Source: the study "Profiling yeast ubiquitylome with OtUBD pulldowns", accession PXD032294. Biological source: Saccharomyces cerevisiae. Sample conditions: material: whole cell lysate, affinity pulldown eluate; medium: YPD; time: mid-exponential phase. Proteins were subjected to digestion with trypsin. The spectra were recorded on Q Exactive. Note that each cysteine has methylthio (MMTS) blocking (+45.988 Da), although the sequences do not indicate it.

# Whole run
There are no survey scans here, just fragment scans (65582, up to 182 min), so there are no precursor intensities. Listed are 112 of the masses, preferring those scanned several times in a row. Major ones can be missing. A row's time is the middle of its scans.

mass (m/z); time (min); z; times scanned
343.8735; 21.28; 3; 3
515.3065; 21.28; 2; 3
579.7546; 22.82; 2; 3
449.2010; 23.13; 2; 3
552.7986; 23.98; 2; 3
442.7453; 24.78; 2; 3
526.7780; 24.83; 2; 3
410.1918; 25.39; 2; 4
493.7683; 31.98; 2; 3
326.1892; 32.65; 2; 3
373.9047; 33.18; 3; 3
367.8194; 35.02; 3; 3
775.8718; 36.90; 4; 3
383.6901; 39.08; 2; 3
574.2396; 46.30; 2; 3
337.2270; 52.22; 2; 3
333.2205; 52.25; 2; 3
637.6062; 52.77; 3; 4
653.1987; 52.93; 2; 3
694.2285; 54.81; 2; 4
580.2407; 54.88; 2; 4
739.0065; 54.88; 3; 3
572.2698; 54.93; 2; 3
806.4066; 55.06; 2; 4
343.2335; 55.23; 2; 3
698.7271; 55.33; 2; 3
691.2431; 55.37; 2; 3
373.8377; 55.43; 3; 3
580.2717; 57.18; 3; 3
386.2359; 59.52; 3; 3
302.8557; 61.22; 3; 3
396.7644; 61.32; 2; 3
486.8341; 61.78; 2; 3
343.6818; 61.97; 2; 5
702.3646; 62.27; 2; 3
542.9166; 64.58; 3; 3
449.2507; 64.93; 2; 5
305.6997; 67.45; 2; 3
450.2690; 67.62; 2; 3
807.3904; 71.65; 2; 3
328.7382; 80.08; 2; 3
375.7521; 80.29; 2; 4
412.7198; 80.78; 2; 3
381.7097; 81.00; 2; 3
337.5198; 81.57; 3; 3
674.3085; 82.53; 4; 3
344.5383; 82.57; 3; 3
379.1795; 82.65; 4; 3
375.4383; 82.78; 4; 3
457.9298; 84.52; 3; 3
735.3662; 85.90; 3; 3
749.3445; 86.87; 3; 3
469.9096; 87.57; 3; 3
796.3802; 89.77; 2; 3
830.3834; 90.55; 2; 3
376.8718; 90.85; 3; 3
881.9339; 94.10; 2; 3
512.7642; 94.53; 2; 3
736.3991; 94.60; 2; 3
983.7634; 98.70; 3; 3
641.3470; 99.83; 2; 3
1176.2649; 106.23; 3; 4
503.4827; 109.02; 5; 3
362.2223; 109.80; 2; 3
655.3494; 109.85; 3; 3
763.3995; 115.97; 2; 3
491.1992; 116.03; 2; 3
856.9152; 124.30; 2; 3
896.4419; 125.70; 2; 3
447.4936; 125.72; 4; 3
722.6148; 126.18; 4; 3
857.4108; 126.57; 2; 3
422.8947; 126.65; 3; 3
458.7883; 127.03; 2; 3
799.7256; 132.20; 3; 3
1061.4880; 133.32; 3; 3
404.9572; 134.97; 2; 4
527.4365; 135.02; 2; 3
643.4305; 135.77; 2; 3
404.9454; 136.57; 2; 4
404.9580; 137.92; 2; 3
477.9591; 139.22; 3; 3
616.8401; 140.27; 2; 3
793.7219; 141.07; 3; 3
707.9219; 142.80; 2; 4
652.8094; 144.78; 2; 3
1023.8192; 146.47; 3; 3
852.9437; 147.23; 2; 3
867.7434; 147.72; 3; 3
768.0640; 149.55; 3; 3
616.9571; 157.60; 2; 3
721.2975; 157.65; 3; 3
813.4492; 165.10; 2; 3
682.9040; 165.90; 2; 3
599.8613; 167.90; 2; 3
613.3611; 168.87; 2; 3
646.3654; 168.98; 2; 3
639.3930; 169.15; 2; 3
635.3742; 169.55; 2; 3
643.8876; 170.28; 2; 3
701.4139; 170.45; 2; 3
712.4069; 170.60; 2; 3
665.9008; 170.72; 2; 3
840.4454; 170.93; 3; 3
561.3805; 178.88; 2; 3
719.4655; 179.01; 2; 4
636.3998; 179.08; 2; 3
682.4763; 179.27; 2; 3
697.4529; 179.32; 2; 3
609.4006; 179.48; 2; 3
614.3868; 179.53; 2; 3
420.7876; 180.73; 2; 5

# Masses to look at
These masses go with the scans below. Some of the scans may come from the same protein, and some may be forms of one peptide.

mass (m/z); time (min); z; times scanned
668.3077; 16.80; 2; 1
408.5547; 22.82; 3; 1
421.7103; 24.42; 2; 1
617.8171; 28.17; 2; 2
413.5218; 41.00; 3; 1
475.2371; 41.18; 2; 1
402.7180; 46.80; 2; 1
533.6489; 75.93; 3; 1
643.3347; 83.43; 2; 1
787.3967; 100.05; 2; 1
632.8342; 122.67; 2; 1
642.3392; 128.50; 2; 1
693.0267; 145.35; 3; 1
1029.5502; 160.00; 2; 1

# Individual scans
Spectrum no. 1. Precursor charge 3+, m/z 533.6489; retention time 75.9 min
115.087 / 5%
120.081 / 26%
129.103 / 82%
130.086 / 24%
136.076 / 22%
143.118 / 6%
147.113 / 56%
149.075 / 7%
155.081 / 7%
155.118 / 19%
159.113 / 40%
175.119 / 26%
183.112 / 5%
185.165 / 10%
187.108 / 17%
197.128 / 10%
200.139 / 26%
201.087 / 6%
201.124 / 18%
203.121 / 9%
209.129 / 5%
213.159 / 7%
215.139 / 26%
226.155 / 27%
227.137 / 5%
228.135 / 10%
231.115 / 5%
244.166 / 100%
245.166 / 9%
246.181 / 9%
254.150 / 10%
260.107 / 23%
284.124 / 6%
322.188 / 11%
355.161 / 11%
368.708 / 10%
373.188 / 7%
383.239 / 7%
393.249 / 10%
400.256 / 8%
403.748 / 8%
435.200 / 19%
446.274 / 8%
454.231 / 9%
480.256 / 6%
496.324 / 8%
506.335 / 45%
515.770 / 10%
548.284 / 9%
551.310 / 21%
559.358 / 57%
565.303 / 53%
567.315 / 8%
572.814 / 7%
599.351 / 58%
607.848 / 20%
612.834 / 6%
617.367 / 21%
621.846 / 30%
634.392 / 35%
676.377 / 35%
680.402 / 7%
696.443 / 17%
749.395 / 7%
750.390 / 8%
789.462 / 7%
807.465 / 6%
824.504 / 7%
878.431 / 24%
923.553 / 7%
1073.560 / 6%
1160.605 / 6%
Matches:
#1 YRDLKPGEAVIIPK (prob. 0.99)
Source protein: Amidophosphoribosyltransferase (ADE4, P04046)
Interpreted peaks: y1-H2O 129.103, y1-NH3 130.086, imm. Y 136.076, y1 147.113, y2-H2O 226.155, y2-NH3 227.137, y2 244.166, y2 isotope 245.166, internal PGE 284.124, internal PGEA 355.161, b3 435.200, internal PGEAV 454.231, b8 2+ 480.256, b9 2+ 515.770, b4 548.284, b10 2+ 565.303, internal PGEAVI 567.315, b11-H2O 2+ 612.834, b11 2+ 621.846, b5 676.377, y9 923.553

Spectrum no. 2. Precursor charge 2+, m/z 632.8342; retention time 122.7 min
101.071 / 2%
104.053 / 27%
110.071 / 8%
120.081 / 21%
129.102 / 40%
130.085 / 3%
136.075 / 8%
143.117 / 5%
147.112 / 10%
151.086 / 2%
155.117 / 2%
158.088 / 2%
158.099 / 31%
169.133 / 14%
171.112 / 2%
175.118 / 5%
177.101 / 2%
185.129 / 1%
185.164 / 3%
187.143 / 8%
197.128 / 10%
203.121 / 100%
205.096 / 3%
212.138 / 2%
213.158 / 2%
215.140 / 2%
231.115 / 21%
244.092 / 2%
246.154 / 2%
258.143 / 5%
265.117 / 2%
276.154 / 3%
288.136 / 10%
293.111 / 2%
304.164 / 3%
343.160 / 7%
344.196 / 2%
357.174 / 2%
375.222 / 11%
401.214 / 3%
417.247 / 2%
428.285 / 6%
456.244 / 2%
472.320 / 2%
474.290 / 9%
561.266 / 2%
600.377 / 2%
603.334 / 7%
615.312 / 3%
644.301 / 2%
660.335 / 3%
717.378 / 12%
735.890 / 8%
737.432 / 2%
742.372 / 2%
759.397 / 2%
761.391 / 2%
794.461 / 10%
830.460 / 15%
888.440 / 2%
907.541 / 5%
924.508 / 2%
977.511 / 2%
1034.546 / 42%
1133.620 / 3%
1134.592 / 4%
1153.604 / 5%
Matches:
#1 MVGFLNEVVEK (prob. 0.99)
Source protein: V-type proton ATPase subunit a, Golgi isoform (STV1, P37296)
Interpreted peaks: imm. M 104.053, imm. F 120.081, y1-H2O 129.102, y1-NH3 130.085, y1 147.112, internal GF-CO 177.101, a2 203.121, internal GF 205.096, b2 231.115, internal NE 244.092, y2-H2O 258.143, y2 276.154, b3 288.136, internal VGF 304.164, internal NEV 343.160, internal LNE 357.174, y3 375.222, internal VGFL 417.247, internal LNEV 456.244, y4 474.290, y5 603.334, y6 717.378, y7 830.460, y9 1034.546, y10 1133.620

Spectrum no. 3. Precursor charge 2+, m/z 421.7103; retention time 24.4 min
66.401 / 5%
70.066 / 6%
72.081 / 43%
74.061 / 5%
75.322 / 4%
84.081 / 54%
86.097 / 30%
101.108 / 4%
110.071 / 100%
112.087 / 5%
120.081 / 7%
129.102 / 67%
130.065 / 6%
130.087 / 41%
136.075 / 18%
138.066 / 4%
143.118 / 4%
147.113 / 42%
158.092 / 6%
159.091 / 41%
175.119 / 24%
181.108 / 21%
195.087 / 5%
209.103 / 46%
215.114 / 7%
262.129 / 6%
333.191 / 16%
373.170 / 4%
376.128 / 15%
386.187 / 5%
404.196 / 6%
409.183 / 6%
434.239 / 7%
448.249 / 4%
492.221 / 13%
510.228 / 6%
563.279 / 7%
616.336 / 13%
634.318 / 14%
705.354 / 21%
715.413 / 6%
Matches:
#1 HAAETWK (prob. 0.99)
Source protein: V-type proton ATPase subunit a, Golgi isoform (STV1, P37296)
Interpreted peaks: imm. T 74.061, imm. K-NH3 84.081, imm. K 101.108, imm. H 110.071, y1-H2O 129.102, y1-NH3 130.087, y1 147.113, imm. W 159.091, a2 181.108, b2 209.103, b3-H2O 262.129, y2 333.191, internal AAET 373.170, b4 409.183, y3 434.239, b5-H2O 492.221, b5 510.228, y4 563.279, y5 634.318, y6 705.354

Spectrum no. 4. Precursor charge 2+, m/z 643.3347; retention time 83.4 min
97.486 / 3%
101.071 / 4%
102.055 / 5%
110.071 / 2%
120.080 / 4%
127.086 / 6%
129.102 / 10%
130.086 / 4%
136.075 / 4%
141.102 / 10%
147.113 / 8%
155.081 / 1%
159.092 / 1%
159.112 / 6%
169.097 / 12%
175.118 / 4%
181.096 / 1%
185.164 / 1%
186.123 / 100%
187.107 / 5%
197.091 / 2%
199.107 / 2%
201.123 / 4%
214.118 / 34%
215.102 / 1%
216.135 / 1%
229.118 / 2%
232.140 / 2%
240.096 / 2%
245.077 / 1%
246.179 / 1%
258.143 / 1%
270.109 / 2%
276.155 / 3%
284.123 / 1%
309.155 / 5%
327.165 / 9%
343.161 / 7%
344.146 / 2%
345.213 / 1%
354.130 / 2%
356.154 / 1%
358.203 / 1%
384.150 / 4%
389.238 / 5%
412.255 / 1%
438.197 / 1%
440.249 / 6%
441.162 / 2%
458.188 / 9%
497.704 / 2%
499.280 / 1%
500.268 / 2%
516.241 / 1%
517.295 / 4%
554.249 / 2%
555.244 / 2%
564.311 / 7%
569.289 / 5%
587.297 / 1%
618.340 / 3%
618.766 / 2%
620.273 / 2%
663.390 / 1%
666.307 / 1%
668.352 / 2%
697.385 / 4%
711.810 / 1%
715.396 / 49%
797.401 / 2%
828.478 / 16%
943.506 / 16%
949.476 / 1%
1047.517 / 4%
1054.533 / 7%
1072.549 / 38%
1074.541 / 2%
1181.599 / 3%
Matches:
#1 NVEDLPTQLEK (prob. 0.99)
Source protein: Eisosome protein 1 (EIS1, Q05050)
Interpreted peaks: imm. Q 101.071, imm. E 102.055, y1-H2O 129.102, y1-NH3 130.086, y1 147.113, internal PT-H2O 181.096, a2 186.123, b2-NH3 197.091, internal PT 199.107, internal VE-CO 201.123, b2 214.118, internal VE 229.118, internal ED 245.077, y2-H2O 258.143, y2 276.155, internal PTQ-H2O 309.155, internal PTQ 327.165, b3 343.161, internal VED 344.146, y6 2+ 358.203, y3 389.238, internal LPTQ 440.249, b4-NH3 441.162, b4 458.188, y4-NH3 500.268, y4 517.295, b5-NH3 554.249, internal PTQLE 569.289, y5 618.340, y6-H2O 697.385, y6 715.396, y7 828.478, y8 943.506, y9-H2O 1054.533, y9 1072.549

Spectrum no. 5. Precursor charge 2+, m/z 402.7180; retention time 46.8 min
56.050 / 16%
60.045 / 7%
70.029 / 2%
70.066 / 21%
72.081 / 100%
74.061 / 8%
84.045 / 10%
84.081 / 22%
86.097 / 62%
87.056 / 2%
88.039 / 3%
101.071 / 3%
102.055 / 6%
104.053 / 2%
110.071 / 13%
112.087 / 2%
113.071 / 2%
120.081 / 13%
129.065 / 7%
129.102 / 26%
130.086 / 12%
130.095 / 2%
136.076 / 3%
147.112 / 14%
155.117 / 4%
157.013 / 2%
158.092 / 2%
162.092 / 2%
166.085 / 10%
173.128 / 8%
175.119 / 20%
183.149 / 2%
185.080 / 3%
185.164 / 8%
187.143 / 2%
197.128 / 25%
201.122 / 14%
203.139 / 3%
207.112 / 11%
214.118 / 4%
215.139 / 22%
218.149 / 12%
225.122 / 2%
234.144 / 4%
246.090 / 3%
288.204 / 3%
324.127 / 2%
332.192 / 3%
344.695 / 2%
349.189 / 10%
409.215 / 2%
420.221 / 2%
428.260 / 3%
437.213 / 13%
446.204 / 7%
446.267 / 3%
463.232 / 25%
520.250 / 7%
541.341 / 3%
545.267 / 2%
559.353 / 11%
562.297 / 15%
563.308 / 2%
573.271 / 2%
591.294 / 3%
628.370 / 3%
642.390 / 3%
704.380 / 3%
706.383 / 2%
Matches:
#1 EIVNMAK (prob. 0.98)
Source protein: Amidophosphoribosyltransferase (ADE4, P04046)
Interpreted peaks: imm. V 72.081, imm. E-H2O 84.045, imm. K-NH3 84.081, imm. L/I 86.097, imm. N 87.056, a1 102.055, imm. M 104.053, y1-H2O 129.102, y1-NH3 130.086, y1 147.112, y2-NH3 201.122, internal VN 214.118, a2 215.139, y2 218.149, b2-H2O 225.122, internal NM 246.090, y3 349.189, y4-NH3 446.204, y4 463.232, y5-NH3 545.267, y5 562.297

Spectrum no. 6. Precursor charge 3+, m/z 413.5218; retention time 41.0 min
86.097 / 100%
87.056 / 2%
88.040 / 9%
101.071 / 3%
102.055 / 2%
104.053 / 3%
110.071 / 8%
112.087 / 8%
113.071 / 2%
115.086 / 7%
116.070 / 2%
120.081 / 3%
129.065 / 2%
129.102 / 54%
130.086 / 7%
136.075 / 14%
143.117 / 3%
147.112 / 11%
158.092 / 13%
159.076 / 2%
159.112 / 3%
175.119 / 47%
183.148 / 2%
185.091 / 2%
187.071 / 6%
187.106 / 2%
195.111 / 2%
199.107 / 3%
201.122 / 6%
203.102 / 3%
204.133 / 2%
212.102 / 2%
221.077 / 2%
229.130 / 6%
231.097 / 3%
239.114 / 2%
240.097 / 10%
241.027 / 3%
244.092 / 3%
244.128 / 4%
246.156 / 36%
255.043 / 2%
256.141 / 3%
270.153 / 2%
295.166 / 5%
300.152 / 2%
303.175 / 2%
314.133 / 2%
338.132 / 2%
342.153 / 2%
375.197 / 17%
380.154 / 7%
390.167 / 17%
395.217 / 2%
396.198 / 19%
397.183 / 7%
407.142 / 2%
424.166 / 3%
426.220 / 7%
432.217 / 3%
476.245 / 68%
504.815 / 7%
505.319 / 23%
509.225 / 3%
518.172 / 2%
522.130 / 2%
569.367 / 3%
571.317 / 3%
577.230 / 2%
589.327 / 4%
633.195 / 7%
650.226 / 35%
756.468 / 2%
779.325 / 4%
Matches:
#1 KCEQDITEAR (prob. 0.99)
Source protein: Eisosome protein 1 (EIS1, Q05050)
Interpreted peaks: imm. L/I 86.097, imm. D 88.040, imm. Q 101.071, imm. E 102.055, imm. R-NH3 112.087, y1-NH3 158.092, y1 175.119, internal TE-CO 203.102, y2-NH3 229.130, internal TE 231.097, internal QD 244.092, y2 246.156, y5 2+ 295.166, y3 375.197, b3 407.142, b7-NH3 2+ 424.166, y4 476.245, b4-NH3 518.172, internal CEQD 522.130, y5-H2O 571.317, y5 589.327, b5-NH3 633.195, b5 650.226

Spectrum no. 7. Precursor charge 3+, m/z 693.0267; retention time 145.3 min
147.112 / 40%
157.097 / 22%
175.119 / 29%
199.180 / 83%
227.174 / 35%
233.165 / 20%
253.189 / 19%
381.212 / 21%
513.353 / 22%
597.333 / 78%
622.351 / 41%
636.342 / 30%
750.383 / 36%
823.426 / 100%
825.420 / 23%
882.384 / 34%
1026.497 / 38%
Matches: none found

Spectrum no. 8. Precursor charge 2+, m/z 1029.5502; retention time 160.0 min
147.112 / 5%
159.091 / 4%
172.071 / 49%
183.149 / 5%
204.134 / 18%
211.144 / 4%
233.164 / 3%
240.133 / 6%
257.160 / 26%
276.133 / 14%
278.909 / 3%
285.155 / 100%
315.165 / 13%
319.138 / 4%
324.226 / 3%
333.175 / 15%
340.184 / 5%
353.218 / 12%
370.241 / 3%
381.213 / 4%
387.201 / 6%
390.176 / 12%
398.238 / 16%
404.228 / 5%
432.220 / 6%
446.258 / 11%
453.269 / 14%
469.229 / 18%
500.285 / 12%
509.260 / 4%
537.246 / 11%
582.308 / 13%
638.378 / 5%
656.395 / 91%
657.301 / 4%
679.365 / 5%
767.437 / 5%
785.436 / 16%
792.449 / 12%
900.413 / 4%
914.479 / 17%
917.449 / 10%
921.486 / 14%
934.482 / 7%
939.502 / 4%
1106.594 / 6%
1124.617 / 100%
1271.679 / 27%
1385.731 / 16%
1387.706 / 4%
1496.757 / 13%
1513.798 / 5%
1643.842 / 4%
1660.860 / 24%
Matches:
#1 GNLIFQNFPIEEPLLEGK (prob. 0.99)
Source protein: V-type proton ATPase subunit a, Golgi isoform (STV1, P37296)
Interpreted peaks: y1 147.112, b2 172.071, internal PI-CO 183.149, y2 204.134, internal PI 211.144, a3 257.160, internal FQ 276.133, b3 285.155, y3-H2O 315.165, internal PLL 324.226, y3 333.175, internal PIE 340.184, a4 370.241, b4-NH3 381.213, internal FQN 390.176, b4 398.238, y4 446.258, internal EPLL 453.269, internal PIEE 469.229, internal FQNF 537.246, y6-H2O 638.378, y6 656.395, internal PIEEPL 679.365, y7 785.436, y8 914.479, b8-NH3 917.449, b8 934.482, y10-H2O 1106.594, y10 1124.617, y11 1271.679, y12 1385.731, y13-NH3 1496.757, y13 1513.798, y14-NH3 1643.842, y14 1660.860

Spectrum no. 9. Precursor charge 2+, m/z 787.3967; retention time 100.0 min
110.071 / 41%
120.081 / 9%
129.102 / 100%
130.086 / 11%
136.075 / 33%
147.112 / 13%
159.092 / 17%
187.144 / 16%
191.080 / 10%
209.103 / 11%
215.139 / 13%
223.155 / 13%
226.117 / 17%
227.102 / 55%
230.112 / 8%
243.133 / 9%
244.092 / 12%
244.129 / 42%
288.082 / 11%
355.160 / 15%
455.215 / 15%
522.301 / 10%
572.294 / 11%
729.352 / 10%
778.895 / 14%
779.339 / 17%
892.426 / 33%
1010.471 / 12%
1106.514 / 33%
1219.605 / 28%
Matches: no peptide assigned

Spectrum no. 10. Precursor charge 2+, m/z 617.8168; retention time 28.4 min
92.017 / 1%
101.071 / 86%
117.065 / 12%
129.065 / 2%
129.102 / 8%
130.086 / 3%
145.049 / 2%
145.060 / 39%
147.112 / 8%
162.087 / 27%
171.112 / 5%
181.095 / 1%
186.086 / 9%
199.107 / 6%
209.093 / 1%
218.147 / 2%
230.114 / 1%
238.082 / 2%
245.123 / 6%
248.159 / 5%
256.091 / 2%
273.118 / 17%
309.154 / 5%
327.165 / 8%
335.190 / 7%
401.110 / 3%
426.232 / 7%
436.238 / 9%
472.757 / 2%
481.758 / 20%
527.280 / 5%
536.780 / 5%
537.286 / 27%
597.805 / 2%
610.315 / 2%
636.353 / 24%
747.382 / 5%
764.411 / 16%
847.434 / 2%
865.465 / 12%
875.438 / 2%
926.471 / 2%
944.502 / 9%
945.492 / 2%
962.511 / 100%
Matches:
#1 SGQPTQVTTSTK (prob. 0.99)
Source protein: Protein MAM3 (MAM3, Q12296)
Interpreted peaks: imm. Q 101.071, a2 117.065, y1-H2O 129.102, y1-NH3 130.086, b2 145.060, y1 147.112, internal PT-CO 171.112, internal PT-H2O 181.095, internal GQ 186.086, internal PT 199.107, internal TQ 230.114, a3 245.123, y2 248.159, b3-NH3 256.091, b3 273.118, internal QPT-H2O 309.154, internal QPT 327.165, y3 335.190, internal PTQV 426.232, y4 436.238, y9-H2O 2+ 472.757, y9 2+ 481.758, internal PTQVT 527.280, y10-H2O 2+ 536.780, y5 537.286, y6 636.353, y7-NH3 747.382, y7 764.411, y8 865.465, y9-H2O 944.502, y9-NH3 945.492, y9 962.511

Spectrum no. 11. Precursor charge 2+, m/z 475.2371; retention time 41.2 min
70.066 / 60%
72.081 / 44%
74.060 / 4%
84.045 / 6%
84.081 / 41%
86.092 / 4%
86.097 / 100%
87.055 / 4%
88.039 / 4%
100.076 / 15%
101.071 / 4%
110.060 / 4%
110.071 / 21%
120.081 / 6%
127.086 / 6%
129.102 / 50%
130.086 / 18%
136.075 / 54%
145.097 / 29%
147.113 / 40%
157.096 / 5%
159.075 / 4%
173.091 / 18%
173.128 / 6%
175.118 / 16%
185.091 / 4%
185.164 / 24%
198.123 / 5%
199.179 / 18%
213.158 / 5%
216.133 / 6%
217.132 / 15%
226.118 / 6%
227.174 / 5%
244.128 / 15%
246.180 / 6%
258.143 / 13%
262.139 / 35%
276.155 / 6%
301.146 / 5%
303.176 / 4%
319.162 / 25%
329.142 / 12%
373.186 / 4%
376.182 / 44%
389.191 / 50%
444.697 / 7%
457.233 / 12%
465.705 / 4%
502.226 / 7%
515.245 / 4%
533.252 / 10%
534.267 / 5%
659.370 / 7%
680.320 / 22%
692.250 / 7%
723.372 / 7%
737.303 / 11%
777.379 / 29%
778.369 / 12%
Matches:
#1 ATPFQEEK (prob. 0.75)
Source protein: Actin cytoskeleton-regulatory complex protein PAN1 (PAN1, P32521), if the peptide is right
Interpreted peaks: imm. P 70.066, imm. T 74.060, imm. E-H2O 84.045, imm. K-NH3 84.081, imm. Q 101.071, imm. F 120.081, y1-H2O 129.102, y1-NH3 130.086, a2 145.097, y1 147.113, b2 173.091, y2-H2O 258.143, y2 276.155, internal PFQ 373.186, y6 2+ 389.191, internal PFQE 502.226, y4-H2O 515.245, y4 533.252, y5 680.320, y6 777.379

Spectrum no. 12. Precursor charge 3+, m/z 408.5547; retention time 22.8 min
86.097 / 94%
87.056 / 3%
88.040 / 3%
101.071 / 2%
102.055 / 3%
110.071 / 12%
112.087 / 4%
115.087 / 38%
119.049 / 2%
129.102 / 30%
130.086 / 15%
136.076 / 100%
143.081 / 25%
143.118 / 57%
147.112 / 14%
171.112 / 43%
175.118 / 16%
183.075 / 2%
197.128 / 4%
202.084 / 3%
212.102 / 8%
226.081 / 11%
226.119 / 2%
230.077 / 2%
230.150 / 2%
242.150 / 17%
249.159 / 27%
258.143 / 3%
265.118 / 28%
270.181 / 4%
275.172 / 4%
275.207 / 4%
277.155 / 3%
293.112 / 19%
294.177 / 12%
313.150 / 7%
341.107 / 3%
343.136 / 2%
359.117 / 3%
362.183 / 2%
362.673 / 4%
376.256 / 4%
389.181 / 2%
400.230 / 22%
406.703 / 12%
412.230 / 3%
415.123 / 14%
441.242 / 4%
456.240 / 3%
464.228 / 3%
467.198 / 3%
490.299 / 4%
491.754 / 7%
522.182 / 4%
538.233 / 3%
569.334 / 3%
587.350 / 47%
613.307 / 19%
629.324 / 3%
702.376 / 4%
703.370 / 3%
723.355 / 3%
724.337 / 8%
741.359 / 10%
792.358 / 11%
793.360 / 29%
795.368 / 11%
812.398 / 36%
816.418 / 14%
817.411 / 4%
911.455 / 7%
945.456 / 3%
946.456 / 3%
Matches:
#1 AAVAVAQSNHQK (prob. 0.99)
Source protein: Eisosome protein 1 (EIS1, Q05050)
Interpreted peaks: imm. N 87.056, imm. Q 101.071, imm. H 110.071, a2 115.087, y1-H2O 129.102, y1-NH3 130.086, b2 143.081, y1 147.112, b3 242.150, y2-NH3 258.143, internal VAV 270.181, y2 275.172, y6-H2O 2+ 362.183, y6-NH3 2+ 362.673, y7 2+ 406.703, y3 412.230, y8 2+ 456.240, internal QSNH 467.198, y9 2+ 491.754, y5 613.307, y6-H2O 723.355, y6-NH3 724.337, y6 741.359, y7-NH3 795.368, y7 812.398, y8 911.455
Looks chimeric with: IYENDPNTKK/3 at m/z 407.88, with y2 275.207, b2 277.155, y3 376.256, y4 490.299, y5 587.350, y6 702.376, y7 816.418, y8 945.456

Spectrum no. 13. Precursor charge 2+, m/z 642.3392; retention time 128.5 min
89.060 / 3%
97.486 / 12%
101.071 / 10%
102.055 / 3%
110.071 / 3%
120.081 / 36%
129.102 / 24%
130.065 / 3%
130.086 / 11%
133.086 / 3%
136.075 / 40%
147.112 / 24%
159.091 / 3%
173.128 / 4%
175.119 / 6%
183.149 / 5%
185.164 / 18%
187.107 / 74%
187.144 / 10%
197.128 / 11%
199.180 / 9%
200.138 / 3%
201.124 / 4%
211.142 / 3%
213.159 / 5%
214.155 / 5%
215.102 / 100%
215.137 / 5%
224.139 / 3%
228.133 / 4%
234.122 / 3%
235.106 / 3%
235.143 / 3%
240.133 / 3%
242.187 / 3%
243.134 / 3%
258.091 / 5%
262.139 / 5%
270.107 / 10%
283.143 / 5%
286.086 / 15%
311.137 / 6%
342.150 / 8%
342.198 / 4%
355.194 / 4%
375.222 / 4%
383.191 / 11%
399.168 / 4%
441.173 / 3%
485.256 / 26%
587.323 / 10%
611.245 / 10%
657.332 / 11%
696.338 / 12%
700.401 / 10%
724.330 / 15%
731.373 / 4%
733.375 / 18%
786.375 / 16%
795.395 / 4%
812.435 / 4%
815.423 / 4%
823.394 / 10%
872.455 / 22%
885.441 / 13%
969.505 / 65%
Matches: not identified

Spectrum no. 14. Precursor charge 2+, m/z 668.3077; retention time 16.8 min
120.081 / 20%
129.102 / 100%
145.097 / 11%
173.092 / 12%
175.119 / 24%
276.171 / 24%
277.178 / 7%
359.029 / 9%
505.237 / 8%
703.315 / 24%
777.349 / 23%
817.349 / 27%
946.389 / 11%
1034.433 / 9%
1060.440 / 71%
Matches:
#1 FKNENANNNDR (prob. 0.95)
Source protein: Protein MAM3 (MAM3, Q12296)
Interpreted peaks: imm. F 120.081, y1 175.119, b2 276.171, y6 703.315, y7 817.349, y8 946.389, y9 1060.440

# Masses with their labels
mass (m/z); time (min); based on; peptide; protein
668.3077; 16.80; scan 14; FKNENANNNDR; MAM3
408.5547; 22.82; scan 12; AAVAVAQSNHQK; EIS1
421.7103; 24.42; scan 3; HAAETWK; STV1
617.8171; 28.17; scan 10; SGQPTQVTTSTK; MAM3
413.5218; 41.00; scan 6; KCEQDITEAR; EIS1
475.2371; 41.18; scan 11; ATPFQEEK (uncertain); PAN1, if the peptide is right
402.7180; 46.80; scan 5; EIVNMAK; ADE4
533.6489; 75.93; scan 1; YRDLKPGEAVIIPK; ADE4
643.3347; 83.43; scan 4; NVEDLPTQLEK; EIS1
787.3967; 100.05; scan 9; not assigned; -
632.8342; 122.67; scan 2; MVGFLNEVVEK; STV1
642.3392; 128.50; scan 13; not assigned; -
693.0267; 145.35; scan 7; not assigned; -
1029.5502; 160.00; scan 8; GNLIFQNFPIEEPLLEGK; STV1

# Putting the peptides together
- Scans 1 and 5: 2 peptides of Amidophosphoribosyltransferase (ADE4, P04046). These scans cover residues 225-238 and 384-390 of its 510 residues.
- Scans 2, 3 and 8: 3 peptides of V-type proton ATPase subunit a, Golgi isoform (STV1, P37296). These scans cover residues 67-84 and 262-279 of its 890 residues.
- Scans 4, 6 and 12: 3 peptides of Eisosome protein 1 (EIS1, Q05050). These scans cover residues 360-371, 525-534 and 714-724 of its 843 residues.
- Scans 10 and 14: 2 peptides of Protein MAM3 (MAM3, Q12296). These scans cover residues 562-573 and 672-682 of its 706 residues.